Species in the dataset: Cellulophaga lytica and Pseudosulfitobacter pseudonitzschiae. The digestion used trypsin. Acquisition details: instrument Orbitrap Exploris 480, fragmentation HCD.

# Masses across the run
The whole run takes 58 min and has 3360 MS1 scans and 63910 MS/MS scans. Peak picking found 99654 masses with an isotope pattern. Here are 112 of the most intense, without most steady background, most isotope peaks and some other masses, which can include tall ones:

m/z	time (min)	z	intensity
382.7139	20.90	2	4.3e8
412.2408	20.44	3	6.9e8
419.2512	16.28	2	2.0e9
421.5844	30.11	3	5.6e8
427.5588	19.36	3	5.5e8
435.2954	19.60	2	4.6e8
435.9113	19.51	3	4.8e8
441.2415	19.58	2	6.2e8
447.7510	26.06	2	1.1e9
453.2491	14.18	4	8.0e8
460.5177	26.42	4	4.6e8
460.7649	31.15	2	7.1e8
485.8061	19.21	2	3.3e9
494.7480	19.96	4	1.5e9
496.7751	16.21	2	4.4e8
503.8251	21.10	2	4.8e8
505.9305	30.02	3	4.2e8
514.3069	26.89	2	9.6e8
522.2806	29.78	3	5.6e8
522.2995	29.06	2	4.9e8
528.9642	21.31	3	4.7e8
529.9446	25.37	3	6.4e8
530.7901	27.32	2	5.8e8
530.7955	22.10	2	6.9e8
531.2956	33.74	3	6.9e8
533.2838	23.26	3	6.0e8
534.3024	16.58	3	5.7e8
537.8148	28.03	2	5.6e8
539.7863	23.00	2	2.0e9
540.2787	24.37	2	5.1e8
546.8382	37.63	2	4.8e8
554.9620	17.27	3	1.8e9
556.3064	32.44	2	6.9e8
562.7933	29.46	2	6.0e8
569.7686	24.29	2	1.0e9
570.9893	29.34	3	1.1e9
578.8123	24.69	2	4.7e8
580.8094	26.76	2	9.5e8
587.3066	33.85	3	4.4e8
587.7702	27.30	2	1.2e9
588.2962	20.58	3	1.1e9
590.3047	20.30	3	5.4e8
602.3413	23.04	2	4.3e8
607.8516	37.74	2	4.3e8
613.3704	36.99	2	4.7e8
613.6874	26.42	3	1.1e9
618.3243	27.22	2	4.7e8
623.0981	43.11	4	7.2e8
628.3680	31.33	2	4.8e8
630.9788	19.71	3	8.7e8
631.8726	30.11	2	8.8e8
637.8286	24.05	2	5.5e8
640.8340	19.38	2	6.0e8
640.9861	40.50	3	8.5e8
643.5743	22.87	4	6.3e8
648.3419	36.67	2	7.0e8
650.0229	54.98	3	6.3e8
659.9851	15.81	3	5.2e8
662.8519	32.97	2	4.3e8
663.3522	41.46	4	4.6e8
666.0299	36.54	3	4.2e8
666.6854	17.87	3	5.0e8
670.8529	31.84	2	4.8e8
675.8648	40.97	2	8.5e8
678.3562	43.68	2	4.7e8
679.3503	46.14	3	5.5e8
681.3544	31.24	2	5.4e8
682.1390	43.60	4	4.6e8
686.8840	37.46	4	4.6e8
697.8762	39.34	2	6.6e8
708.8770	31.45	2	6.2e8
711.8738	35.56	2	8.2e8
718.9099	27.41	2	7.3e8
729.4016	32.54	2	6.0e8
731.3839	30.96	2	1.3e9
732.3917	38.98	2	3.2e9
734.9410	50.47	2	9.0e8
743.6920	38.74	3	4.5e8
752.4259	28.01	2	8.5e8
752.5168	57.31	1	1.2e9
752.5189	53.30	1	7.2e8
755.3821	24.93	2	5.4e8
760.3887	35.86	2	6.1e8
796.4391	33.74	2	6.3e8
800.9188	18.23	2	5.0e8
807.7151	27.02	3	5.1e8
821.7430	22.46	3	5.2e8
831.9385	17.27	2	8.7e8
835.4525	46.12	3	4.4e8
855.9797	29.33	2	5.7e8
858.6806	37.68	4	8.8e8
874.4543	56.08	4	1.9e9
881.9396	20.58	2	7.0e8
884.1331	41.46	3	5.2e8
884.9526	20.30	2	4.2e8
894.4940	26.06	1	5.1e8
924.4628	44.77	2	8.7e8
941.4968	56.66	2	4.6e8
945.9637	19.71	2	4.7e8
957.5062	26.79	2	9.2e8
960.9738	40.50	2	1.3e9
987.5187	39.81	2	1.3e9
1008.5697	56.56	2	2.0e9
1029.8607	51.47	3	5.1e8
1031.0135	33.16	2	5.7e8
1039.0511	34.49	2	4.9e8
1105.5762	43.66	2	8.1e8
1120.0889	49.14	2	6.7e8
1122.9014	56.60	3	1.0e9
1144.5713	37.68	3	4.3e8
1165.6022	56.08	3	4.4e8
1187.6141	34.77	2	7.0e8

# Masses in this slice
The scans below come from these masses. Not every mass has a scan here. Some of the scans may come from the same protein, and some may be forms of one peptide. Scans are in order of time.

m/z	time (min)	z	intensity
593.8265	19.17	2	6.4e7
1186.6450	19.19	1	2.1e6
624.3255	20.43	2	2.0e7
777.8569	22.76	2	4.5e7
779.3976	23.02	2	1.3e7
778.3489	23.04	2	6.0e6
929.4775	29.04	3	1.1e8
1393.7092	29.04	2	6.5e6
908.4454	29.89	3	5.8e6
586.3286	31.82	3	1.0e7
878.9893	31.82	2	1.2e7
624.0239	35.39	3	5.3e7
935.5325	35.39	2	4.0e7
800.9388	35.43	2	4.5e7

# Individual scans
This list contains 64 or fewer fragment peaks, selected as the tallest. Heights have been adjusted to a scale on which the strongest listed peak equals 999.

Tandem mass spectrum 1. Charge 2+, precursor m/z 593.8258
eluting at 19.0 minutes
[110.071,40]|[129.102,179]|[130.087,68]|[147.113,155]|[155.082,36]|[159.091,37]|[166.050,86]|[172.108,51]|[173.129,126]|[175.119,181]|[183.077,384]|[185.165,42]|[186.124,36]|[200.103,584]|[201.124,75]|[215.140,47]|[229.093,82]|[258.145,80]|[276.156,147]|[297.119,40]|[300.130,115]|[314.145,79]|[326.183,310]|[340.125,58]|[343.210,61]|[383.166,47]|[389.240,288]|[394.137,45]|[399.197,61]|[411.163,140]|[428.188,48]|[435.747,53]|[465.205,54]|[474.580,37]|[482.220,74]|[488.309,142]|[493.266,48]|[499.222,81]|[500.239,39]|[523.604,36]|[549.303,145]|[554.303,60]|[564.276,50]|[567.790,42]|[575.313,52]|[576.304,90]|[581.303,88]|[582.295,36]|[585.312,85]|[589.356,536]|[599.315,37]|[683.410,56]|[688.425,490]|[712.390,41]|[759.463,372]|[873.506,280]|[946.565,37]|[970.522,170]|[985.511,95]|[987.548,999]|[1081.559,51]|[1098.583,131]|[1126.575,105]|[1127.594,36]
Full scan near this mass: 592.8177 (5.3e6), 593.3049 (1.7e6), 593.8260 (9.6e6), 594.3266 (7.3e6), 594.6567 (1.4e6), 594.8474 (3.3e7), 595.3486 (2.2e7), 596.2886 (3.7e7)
Call: AQNNAVTVLEK (almost certain)
Matched peaks: y1+ 147.113; y2+ 276.156; y3+ 389.240; y4+ 488.309; y5+ 589.356; y6+ 688.425; y7+ 759.463; y8+ 873.506; y9+ 987.548; b2+ 200.103; b3+ 314.145; b4+ 428.188; b5+ 499.222; y1-H2O+ 129.102; y1-NH3+ 130.087; y2-H2O+ 258.145; y9-NH3+ 970.522; y10-NH3+ 1098.583; y10-H2O++ 549.303; b2-NH3+ 183.077; b3-NH3+ 297.119; b4-NH3+ 411.163; a2+ 172.108; precursor-NH3++ 585.312; internal-VT-CO 173.129; internal-VT 201.124; internal-NN 229.093; internal-NNA 300.130; internal-NNAV 399.197

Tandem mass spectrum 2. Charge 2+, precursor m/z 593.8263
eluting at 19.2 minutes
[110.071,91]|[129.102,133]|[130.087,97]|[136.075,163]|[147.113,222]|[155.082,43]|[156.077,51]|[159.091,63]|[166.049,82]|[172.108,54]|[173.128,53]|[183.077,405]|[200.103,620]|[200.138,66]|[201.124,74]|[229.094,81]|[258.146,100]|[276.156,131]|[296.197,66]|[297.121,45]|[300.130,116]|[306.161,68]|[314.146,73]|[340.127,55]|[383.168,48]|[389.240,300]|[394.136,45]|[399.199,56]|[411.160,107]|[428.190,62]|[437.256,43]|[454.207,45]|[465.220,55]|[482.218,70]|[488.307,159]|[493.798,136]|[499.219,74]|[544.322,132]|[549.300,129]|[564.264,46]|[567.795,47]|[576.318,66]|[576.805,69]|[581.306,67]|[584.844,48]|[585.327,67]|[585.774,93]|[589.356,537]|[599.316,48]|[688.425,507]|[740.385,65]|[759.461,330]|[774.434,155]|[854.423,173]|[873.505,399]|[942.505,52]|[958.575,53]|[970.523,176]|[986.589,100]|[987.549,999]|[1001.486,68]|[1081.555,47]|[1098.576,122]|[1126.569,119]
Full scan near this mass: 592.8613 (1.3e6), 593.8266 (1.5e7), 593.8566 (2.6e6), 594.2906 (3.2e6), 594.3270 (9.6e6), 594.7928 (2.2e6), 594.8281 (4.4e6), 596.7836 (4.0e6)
Same precursor as scan 1 and at about the same time. Shared peaks include that scan's y2+, y3+, y4+, y5+, y6+, y7+, y8+ and y9+.
Call: AQNNAVTVLEK (almost certain)
Matched peaks: y1+ 147.113; y2+ 276.156; y3+ 389.240; y4+ 488.307; y5+ 589.356; y6+ 688.425; y7+ 759.461; y8+ 873.505; y8++ 437.256; y9+ 987.549; b2+ 200.103; b3+ 314.146; b4+ 428.190; y1-H2O+ 129.102; y1-NH3+ 130.087; y2-H2O+ 258.146; y9-NH3+ 970.523; y10-NH3+ 1098.576; y10-H2O++ 549.300; b2-NH3+ 183.077; b3-NH3+ 297.121; b4-NH3+ 411.160; a2+ 172.108; internal-VT-CO 173.128; internal-VT 201.124; internal-NN 229.094; internal-NNA 300.130; internal-NNAV 399.199

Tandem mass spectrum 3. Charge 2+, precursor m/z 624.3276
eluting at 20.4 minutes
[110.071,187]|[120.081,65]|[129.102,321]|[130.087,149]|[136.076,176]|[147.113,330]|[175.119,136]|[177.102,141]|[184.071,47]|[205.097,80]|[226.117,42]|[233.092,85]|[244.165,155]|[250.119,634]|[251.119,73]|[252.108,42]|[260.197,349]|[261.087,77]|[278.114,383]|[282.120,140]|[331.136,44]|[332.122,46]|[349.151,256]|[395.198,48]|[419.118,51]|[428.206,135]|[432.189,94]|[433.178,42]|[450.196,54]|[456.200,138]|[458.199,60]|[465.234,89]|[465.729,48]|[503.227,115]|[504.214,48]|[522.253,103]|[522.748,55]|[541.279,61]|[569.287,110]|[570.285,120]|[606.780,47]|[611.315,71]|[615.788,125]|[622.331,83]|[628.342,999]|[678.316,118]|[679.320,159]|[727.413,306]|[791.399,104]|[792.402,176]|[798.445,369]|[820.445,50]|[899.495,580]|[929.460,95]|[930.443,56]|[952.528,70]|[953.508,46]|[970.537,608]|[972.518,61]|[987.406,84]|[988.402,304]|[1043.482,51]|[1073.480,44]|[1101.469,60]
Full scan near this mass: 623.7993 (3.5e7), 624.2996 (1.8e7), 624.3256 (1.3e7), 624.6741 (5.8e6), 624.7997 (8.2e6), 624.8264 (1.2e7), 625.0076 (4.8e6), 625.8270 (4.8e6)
Call: NYATAVPIQDR (highly likely)
Matched peaks: y1+ 175.119; y5+ 628.342; y6+ 727.413; y7+ 798.445; y8+ 899.495; y9+ 970.537; b2+ 278.114; b3+ 349.151; b4+ 450.196; y5-NH3+ 611.315; y9-H2O+ 952.528; y9-NH3+ 953.508; b2-NH3+ 261.087; b3-NH3+ 332.122; b4-H2O+ 432.189; b5-H2O+ 503.227; b5-NH3+ 504.214; a2+ 250.119; immonium Y 136.076

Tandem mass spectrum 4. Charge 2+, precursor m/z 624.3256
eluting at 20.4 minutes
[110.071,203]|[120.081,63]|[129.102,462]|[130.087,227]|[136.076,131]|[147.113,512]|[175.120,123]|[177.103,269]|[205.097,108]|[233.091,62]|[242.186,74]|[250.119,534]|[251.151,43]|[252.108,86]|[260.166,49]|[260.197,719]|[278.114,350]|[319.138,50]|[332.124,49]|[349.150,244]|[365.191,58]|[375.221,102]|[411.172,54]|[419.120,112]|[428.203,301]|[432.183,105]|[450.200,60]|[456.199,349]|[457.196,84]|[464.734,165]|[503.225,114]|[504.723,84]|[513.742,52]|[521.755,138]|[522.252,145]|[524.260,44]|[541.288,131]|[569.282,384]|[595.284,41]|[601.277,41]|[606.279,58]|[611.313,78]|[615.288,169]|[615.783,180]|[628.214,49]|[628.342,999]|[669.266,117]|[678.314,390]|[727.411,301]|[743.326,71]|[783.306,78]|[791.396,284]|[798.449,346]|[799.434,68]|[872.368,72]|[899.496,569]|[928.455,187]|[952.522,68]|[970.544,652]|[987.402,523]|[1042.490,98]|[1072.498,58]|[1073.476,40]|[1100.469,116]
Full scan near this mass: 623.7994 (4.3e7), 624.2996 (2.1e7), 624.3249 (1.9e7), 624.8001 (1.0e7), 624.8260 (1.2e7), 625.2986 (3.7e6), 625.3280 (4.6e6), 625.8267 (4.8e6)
The same precursor as scan 3 and at about the same time. Recurring here: that scan's b2+, b3+, b4+, y1+, y5+, y6+, y7+ and y8+.
Call: NYATAVPIQDR (almost certain)
Matched peaks: y1+ 175.120; y5+ 628.342; y6+ 727.411; y7+ 798.449; y8+ 899.496; b2+ 278.114; b3+ 349.150; b4+ 450.200; y5-NH3+ 611.313; y9-H2O+ 952.522; b3-NH3+ 332.124; b5-H2O+ 503.225; a2+ 250.119; immonium Y 136.076

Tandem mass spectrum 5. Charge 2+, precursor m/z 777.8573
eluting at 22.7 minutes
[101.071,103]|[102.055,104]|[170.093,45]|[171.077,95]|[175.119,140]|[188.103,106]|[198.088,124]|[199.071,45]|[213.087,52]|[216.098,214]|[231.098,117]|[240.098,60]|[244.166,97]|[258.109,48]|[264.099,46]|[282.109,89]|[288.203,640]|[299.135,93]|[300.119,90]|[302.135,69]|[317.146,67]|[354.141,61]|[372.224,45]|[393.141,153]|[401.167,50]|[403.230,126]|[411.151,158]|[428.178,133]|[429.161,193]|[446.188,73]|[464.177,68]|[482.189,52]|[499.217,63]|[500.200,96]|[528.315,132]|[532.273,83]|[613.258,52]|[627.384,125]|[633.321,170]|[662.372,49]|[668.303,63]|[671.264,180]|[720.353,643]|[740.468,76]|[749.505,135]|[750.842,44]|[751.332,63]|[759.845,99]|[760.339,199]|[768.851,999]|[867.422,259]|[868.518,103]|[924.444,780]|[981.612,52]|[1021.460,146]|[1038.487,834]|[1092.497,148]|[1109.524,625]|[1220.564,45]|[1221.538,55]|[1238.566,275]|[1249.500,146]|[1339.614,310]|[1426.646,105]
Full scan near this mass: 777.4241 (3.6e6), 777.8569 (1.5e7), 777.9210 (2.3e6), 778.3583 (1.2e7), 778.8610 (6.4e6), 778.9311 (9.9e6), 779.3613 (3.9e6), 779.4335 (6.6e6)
Call: QSTEANGFSTEDLR (almost certain)
Matched peaks: y1+ 175.119; y2+ 288.203; y3+ 403.230; y4+ 532.273; y5+ 633.321; y6+ 720.353; y7+ 867.422; y8+ 924.444; y9+ 1038.487; y10+ 1109.524; y11+ 1238.566; y12+ 1339.614; y13+ 1426.646; b2+ 216.098; b3+ 317.146; b4+ 446.188; y9-NH3+ 1021.460; y10-NH3+ 1092.497; y11-H2O+ 1220.564; y11-NH3+ 1221.538; b2-H2O+ 198.088; b2-NH3+ 199.071; b3-H2O+ 299.135; b3-NH3+ 300.119; b4-H2O+ 428.178; b4-NH3+ 429.161; b5-H2O+ 499.217; b5-NH3+ 500.200; b6-H2O+ 613.258; b7-NH3+ 671.264; b12-H2O+ 1249.500; a1+ 101.071; a2+ 188.103; precursor-H2O++ 768.851; internal-TE-H2O 213.087; internal-TE 231.098; internal-TEA 302.135; immonium E 102.055

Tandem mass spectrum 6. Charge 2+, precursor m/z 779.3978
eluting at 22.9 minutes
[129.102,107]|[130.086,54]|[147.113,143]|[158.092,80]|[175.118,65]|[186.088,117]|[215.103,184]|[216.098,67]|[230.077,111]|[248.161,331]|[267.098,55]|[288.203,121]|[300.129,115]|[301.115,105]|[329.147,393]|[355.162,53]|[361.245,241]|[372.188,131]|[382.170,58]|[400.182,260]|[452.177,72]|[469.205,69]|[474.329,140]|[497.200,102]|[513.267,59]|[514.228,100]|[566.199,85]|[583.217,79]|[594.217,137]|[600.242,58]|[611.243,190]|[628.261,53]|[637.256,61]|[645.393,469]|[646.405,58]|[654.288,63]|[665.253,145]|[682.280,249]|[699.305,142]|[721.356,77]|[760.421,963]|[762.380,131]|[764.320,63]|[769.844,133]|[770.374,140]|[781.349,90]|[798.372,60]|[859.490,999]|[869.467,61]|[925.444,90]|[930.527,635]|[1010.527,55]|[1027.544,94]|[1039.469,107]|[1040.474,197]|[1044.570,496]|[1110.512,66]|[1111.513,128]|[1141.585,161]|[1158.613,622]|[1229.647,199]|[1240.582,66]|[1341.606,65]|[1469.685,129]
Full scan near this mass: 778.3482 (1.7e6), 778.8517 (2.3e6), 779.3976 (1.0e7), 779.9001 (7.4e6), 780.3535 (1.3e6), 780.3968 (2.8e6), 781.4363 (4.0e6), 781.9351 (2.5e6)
Call: VDNANNAVDGNLLTK (almost certain)
Matched peaks: y1+ 147.113; y2+ 248.161; y3+ 361.245; y4+ 474.329; y6+ 645.393; y7+ 760.421; y8+ 859.490; y9+ 930.527; y10+ 1044.570; y11+ 1158.613; y12+ 1229.647; b2+ 215.103; b3+ 329.147; b4+ 400.182; b5+ 514.228; b7+ 699.305; b8+ 798.372; y1-H2O+ 129.102; y1-NH3+ 130.086; y10-NH3+ 1027.544; y11-NH3+ 1141.585; y14-NH3++ 721.356; b4-H2O+ 382.170; b5-NH3+ 497.200; b6-NH3+ 611.243; b7-NH3+ 682.280; b8-NH3+ 781.349; a4+ 372.188; internal-NA-CO 158.092; internal-NA 186.088; internal-DN 230.077; internal-NAN 300.129; internal-DNA 301.115

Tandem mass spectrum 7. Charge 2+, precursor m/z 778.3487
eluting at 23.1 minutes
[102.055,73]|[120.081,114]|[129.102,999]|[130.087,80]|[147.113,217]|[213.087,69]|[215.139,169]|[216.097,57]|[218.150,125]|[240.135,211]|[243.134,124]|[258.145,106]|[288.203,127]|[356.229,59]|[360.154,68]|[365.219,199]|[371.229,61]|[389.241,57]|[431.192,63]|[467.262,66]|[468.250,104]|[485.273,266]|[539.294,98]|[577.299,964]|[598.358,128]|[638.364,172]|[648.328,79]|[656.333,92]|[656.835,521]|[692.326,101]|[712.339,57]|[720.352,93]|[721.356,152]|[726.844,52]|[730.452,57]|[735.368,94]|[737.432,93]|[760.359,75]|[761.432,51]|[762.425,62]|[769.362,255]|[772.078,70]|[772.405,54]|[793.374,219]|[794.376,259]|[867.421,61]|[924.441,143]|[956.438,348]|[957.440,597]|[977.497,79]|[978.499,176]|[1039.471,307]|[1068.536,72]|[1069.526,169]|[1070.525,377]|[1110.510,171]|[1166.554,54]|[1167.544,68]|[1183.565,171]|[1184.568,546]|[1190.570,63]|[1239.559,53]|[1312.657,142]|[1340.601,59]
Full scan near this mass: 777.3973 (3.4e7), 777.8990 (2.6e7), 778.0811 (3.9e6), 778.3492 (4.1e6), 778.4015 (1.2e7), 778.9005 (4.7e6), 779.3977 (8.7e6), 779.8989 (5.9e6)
Against scan 5, the neutral mass is about 0.98 Da heavier. Shared peaks include scan 5's b2+, y2+, y6+, y7+ and y8+. Shifted by that mass: that scan's y9+ to 1039.471, y10+ to 1110.510, y11+ to 1239.559, y12+ to 1340.601.
Call: QSTEAN(deam)GFSTEDLR (highly likely)
Matched peaks: y2+ 288.203; y6+ 720.352; y7+ 867.421; y8+ 924.441; y9+ 1039.471; y10+ 1110.510; y11+ 1239.559; y12+ 1340.601; b2+ 216.097; immonium E 102.055; immonium F 120.081

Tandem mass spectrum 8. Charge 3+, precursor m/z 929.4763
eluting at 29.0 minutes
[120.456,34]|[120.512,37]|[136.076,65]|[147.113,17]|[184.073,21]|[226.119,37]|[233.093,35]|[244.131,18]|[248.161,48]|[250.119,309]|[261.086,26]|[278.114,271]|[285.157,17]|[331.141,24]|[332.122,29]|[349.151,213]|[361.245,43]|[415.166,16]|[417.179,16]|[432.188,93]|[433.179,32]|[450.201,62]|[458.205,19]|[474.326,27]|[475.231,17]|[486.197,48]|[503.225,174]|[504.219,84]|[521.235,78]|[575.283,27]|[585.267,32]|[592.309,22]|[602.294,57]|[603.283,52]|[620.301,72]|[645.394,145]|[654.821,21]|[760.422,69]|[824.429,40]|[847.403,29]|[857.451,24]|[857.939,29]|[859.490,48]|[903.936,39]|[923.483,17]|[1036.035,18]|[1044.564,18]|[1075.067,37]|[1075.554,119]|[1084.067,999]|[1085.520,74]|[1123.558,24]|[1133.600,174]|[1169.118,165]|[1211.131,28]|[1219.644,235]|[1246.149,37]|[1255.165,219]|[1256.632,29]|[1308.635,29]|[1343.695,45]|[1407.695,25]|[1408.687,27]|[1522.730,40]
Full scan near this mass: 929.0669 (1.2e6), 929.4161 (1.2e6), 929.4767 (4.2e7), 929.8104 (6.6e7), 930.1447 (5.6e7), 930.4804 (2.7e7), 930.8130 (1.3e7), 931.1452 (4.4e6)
Against scan 6, this peptide measures about 1228.63 Da heavier. Recurring here: scan 6's y1+, y2+, y3+, y4+, y6+, y7+, y8+ and y10+.
Call: NYATAVPIQDRVDNANNAVDGNLLTK (almost certain)
Matched peaks: y1+ 147.113; y2+ 248.161; y3+ 361.245; y4+ 474.326; y6+ 645.394; y7+ 760.422; y8+ 859.490; y10+ 1044.564; y13+ 1343.695; y16++ 857.451; y20++ 1084.067; y21++ 1133.600; y22++ 1169.118; y23++ 1219.644; y24++ 1255.165; b2+ 278.114; b3+ 349.151; b4+ 450.201; b5+ 521.235; b6+ 620.301; y20-H2O++ 1075.067; y20-NH3++ 1075.554; y23-NH3++ 1211.131; y24-H2O++ 1246.149; b2-NH3+ 261.086; b3-H2O+ 331.141; b3-NH3+ 332.122; b4-H2O+ 432.188; b4-NH3+ 433.179; b5-H2O+ 503.225; b6-H2O+ 602.294; b6-NH3+ 603.283; a2+ 250.119; a6+ 592.309; precursor-H2O+++ 923.483; internal-ATA-H2O 226.119; internal-ATA 244.131; internal-NAV 285.157; immonium Y 136.076

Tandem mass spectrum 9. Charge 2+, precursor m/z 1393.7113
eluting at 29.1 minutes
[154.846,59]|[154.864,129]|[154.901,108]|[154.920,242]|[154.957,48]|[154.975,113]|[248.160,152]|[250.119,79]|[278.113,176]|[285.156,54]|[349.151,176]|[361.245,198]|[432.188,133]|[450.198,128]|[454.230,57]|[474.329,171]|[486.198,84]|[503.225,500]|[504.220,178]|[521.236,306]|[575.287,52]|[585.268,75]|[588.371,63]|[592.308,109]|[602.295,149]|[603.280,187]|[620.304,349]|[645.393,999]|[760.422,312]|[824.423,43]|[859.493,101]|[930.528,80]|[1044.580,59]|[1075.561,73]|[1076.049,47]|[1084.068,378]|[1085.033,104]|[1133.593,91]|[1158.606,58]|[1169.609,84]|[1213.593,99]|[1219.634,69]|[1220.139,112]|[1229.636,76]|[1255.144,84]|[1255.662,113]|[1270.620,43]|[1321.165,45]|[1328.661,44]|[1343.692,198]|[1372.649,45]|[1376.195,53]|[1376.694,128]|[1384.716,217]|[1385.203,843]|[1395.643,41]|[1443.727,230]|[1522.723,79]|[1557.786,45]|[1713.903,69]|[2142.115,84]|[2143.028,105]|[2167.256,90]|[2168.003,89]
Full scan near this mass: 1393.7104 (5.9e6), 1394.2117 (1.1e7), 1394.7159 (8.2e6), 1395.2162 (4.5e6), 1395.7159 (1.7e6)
The same neutral mass as scan 8, in a different charge state and at about the same time. The peaks in common include that scan's y7+, y8+, y10+, y13+, y20++, y21++, y23++ and y24++.
Call: NYATAVPIQDRVDNANNAVDGNLLTK (almost certain)
Matched peaks: y2+ 248.160; y3+ 361.245; y4+ 474.329; y5+ 588.371; y6+ 645.393; y7+ 760.422; y8+ 859.493; y9+ 930.528; y10+ 1044.580; y11+ 1158.606; y13+ 1343.692; y16+ 1713.903; y20++ 1084.068; y21++ 1133.593; y23++ 1219.634; y24++ 1255.144; b2+ 278.113; b3+ 349.151; b4+ 450.198; b5+ 521.236; b6+ 620.304; b11+ 1229.636; b13+ 1443.727; b23++ 1213.593; b4-H2O+ 432.188; b5-H2O+ 503.225; b6-H2O+ 602.295; b6-NH3+ 603.280; a2+ 250.119; a6+ 592.308; precursor-H2O++ 1384.716; precursor-NH3++ 1385.203; internal-NAV 285.156; internal-PIQD 454.230; y23++ isotope 1220.139

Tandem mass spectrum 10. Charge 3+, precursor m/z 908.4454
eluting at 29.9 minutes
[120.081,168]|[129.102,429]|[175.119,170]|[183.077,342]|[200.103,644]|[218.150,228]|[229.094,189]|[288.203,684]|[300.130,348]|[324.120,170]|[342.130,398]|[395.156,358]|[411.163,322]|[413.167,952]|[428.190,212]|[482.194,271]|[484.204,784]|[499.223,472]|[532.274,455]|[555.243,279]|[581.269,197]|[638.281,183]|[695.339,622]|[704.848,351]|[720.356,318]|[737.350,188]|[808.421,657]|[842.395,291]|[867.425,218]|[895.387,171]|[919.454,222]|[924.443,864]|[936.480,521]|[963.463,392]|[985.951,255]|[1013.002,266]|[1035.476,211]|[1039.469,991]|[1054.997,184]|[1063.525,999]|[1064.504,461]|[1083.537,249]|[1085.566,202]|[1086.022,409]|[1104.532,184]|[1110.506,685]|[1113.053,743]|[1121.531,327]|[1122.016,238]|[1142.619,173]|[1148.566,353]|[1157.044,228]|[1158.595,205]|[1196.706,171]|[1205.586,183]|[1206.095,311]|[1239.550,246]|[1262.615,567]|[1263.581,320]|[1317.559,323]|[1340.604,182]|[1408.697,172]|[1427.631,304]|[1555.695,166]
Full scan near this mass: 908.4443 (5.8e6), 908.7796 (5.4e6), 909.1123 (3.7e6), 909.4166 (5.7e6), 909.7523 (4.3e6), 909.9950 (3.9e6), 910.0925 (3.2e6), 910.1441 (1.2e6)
Relative to scan 7, this peptide measures about 1167.63 Da heavier. The peaks in common include that scan's y2+, y6+, y7+, y8+, y9+, y10+, y11+ and y12+.
Call: AQNNAVTVLEKQSTEAN(deam)GFSTEDLR (almost certain)
Matched peaks: y1+ 175.119; y2+ 288.203; y4+ 532.274; y6+ 720.356; y7+ 867.425; y8+ 924.443; y9+ 1039.469; y10+ 1110.506; y11+ 1239.550; y12+ 1340.604; y13+ 1427.631; y14+ 1555.695; y15++ 842.395; y17++ 963.463; y18++ 1013.002; y19++ 1063.525; y20++ 1113.053; y21++ 1148.566; y22++ 1205.586; y23++ 1262.615; b2+ 200.103; b4+ 428.190; b5+ 499.223; y19-NH3++ 1054.997; y20-NH3++ 1104.532; b2-NH3+ 183.077; b4-NH3+ 411.163; b5-NH3+ 482.194; b6-NH3+ 581.269; internal-NN 229.094; internal-NNA 300.130; immonium F 120.081; y22++ isotope 1206.095

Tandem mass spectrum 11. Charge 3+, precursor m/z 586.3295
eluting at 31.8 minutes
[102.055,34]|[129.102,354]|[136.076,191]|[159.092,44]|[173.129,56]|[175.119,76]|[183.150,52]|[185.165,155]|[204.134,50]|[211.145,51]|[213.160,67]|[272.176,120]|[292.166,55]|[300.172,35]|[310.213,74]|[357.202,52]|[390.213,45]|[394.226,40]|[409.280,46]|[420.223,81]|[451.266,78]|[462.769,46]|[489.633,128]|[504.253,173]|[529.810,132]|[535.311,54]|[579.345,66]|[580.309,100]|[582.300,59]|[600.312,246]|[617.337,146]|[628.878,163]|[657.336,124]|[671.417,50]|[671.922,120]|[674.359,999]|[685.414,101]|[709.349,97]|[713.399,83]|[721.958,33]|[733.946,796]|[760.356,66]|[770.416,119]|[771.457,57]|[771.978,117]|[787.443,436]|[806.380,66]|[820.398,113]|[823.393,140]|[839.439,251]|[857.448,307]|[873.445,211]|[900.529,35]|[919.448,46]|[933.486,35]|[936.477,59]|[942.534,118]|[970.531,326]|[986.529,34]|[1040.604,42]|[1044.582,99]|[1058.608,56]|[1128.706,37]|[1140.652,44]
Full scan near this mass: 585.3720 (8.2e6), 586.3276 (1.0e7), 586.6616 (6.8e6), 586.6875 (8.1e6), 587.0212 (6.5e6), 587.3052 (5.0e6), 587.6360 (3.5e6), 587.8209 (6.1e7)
Call: RIENSIGSLIGLNNTR (almost certain)
Matched peaks: y1+ 175.119; y3+ 390.213; y4+ 504.253; y5+ 617.337; y6+ 674.359; y7+ 787.443; y7++ 394.226; y8+ 900.529; y10+ 1044.582; b5+ 600.312; b6+ 713.399; b6++ 357.202; b7+ 770.416; b8+ 857.448; b9+ 970.531; y6-NH3+ 657.336; b5-H2O+ 582.300; b8-H2O+ 839.439; b8-H2O++ 420.223; a9+ 942.534; immonium E 102.055

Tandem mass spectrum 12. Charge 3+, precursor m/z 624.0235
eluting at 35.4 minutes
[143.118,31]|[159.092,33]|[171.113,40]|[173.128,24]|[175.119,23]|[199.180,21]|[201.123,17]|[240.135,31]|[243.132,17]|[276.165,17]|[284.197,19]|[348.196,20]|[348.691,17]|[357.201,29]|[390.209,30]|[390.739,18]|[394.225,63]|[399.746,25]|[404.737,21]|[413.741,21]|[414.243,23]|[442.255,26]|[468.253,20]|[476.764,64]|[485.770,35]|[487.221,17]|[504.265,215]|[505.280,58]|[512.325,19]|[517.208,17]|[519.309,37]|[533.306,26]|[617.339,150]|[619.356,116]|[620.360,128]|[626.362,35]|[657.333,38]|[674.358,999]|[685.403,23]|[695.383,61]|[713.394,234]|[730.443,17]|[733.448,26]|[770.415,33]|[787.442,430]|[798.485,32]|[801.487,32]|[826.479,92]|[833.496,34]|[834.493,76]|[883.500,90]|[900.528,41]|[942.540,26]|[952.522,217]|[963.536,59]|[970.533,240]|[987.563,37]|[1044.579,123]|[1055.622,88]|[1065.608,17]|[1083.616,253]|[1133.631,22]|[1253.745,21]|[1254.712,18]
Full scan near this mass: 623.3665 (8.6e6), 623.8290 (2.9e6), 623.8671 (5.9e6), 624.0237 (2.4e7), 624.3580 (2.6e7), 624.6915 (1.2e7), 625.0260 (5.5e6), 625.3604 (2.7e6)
Against scan 11, this peptide measures about 113.08 Da heavier. Recurring here: that scan's y1+, y3+, y5+, y6+, y7+, y7++, y8+ and y10+. Shifted by that mass, divided by the ion's charge: that scan's b5+ to 713.394 (b6+ here), b6+ to 826.479 (b7+ here), b6++ to 413.741 (b7++ here), b7+ to 883.500 (b8+ here), b8+ to 970.533 (b9+ here).
Call: IRIENSIGSLIGLNNTR (almost certain)
Matched peaks: y1+ 175.119; y2+ 276.165; y3+ 390.209; y5+ 617.339; y6+ 674.358; y7+ 787.442; y7++ 394.225; y8+ 900.528; y9+ 987.563; y10+ 1044.579; b4+ 512.325; b5+ 626.362; b6+ 713.394; b6++ 357.201; b7+ 826.479; b7++ 413.741; b8+ 883.500; b8++ 442.255; b9+ 970.533; b9++ 485.770; b10+ 1083.616; y4-NH3+ 487.221; y6-NH3+ 657.333; y7-NH3+ 770.415; b6-H2O+ 695.383; b6-H2O++ 348.196; b6-NH3++ 348.691; b7-H2O++ 404.737; b9-H2O+ 952.522; b9-H2O++ 476.764; b10-H2O+ 1065.608; b10-H2O++ 533.306; a6+ 685.403; a7+ 798.485; a9+ 942.540; a10+ 1055.622; internal-IG-CO 143.118; internal-IG 171.113; internal-SI-CO 173.128; internal-SI 201.123; internal-IE 243.132; internal-LIG 284.197; b7++ isotope 414.243

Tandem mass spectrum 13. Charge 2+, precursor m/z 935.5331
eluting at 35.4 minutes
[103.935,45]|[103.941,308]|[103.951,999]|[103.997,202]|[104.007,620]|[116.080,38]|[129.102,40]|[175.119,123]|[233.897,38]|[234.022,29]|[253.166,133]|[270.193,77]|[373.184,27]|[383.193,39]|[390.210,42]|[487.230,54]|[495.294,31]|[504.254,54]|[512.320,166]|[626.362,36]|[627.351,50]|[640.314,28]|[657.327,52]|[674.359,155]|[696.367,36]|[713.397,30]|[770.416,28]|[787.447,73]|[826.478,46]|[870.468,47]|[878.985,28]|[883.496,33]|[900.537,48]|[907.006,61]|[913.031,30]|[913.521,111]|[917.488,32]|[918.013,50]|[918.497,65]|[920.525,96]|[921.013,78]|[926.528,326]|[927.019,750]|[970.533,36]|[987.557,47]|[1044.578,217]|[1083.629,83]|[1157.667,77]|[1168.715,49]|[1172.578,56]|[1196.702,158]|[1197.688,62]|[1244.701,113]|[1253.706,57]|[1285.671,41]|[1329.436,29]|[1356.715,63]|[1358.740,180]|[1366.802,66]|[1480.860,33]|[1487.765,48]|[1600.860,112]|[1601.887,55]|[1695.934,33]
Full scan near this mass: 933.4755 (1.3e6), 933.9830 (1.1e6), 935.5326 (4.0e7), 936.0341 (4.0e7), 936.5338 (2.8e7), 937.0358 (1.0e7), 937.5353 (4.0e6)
The same neutral mass as scan 12, in a different charge state and at about the same time. Recurring here: scan 12's b10+, y1+, y3+, y6+, y7+, y8+, y9+ and y10+.
Call: IRIENSIGSLIGLNNTR (almost certain)
Matched peaks: y1+ 175.119; y3+ 390.210; y4+ 504.254; y6+ 674.359; y7+ 787.447; y8+ 900.537; y9+ 987.557; y10+ 1044.578; y11+ 1157.667; y12+ 1244.701; y13+ 1358.740; y14+ 1487.765; y15+ 1600.860; y16++ 878.985; b2+ 270.193; b4+ 512.320; b5+ 626.362; b6+ 713.397; b7+ 826.478; b8+ 883.496; b9+ 970.533; b10+ 1083.629; b11+ 1196.702; b12+ 1253.706; b13+ 1366.802; b14+ 1480.860; b16+ 1695.934; y3-NH3+ 373.184; y4-NH3+ 487.230; y6-NH3+ 657.327; y7-NH3+ 770.416; y16-NH3++ 870.468; b2-NH3+ 253.166; b4-NH3+ 495.294; b6-NH3+ 696.367; precursor-H2O++ 926.528; precursor-NH3++ 927.019

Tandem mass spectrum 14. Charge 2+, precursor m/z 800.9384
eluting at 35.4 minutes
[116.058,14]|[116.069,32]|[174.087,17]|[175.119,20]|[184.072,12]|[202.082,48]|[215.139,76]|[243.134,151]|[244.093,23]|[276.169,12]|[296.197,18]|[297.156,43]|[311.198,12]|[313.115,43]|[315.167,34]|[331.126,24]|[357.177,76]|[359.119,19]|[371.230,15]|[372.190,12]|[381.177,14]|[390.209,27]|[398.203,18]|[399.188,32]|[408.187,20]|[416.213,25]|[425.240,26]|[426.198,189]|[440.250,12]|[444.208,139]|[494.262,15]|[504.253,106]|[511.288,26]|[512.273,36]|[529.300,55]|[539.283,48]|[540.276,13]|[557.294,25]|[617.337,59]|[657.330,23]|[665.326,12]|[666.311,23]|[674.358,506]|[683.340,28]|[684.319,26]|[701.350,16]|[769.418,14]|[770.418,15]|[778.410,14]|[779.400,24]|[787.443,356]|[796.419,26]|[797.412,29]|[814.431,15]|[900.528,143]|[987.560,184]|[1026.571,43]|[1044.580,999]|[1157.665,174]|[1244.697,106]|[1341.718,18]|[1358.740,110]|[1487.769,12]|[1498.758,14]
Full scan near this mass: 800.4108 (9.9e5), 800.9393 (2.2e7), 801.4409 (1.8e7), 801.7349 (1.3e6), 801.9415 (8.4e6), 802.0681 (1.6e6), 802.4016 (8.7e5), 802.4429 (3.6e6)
Compared with scan 11, the neutral mass is about 156.10 Da lighter. Shared peaks include that scan's y1+, y3+, y4+, y5+, y6+, y7+, y8+ and y10+. Moved by the same mass: scan 11's b5+ to 444.208 (b4+ here), b6+ to 557.294 (b5+ here), b8+ to 701.350 (b7+ here), b9+ to 814.431 (b8+ here).
Call: IENSIGSLIGLNNTR (almost certain)
Matched peaks: y1+ 175.119; y2+ 276.169; y3+ 390.209; y4+ 504.253; y5+ 617.337; y6+ 674.358; y7+ 787.443; y8+ 900.528; y9+ 987.560; y10+ 1044.580; y11+ 1157.665; y12+ 1244.697; y13+ 1358.740; y14+ 1487.769; b2+ 243.134; b3+ 357.177; b4+ 444.208; b5+ 557.294; b7+ 701.350; b8+ 814.431; y6-NH3+ 657.330; y7-NH3+ 770.418; y10-H2O+ 1026.571; y13-NH3+ 1341.718; b4-H2O+ 426.198; b5-H2O+ 539.283; b7-H2O+ 683.340; b7-NH3+ 684.319; b8-H2O+ 796.419; b8-NH3+ 797.412; a2+ 215.139; a4+ 416.213; a5+ 529.300; internal-NS-CO 174.087; internal-NS-H2O 184.072; internal-NS 202.082; internal-EN 244.093; internal-NSI-H2O 297.156; internal-ENS-H2O 313.115; internal-NSI 315.167; internal-ENS 331.126; internal-IGSL 371.230; internal-NSIG 372.190

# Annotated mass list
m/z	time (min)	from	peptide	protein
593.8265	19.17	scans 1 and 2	AQNNAVTVLEK	Ig-like domain-containing protein (F0RF61)
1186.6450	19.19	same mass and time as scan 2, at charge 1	AQNNAVTVLEK	Ig-like domain-containing protein (F0RF61)
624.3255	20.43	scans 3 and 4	NYATAVPIQDR	Ig-like domain-containing protein (F0RF61)
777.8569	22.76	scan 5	QSTEANGFSTEDLR	Ig-like domain-containing protein (F0RF61)
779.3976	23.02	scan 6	VDNANNAVDGNLLTK	Ig-like domain-containing protein (F0RF61)
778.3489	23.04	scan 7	QSTEAN(deam)GFSTEDLR	Ig-like domain-containing protein (F0RF61)
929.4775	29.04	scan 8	NYATAVPIQDRVDNANNAVDGNLLTK	Ig-like domain-containing protein (F0RF61)
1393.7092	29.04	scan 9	NYATAVPIQDRVDNANNAVDGNLLTK	Ig-like domain-containing protein (F0RF61)
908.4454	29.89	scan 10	AQNNAVTVLEKQSTEAN(deam)GFSTEDLR	Ig-like domain-containing protein (F0RF61)
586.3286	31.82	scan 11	RIENSIGSLIGLNNTR	Ig-like domain-containing protein (F0RF61)
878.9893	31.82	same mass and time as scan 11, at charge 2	RIENSIGSLIGLNNTR	Ig-like domain-containing protein (F0RF61)
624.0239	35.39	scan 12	IRIENSIGSLIGLNNTR	Ig-like domain-containing protein (F0RF61)
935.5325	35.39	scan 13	IRIENSIGSLIGLNNTR	Ig-like domain-containing protein (F0RF61)
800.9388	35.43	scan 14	IENSIGSLIGLNNTR	Ig-like domain-containing protein (F0RF61)

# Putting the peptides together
- Scans 1, 2, 3, 4, 5, 6, 7, 8, 9, 10, 11, 12, 13 and 14: 9 peptides of Ig-like domain-containing protein (Celly_3260, F0RF61). These scans cover residues 30-55, 130-154 and 176-192 of its 1083 residues.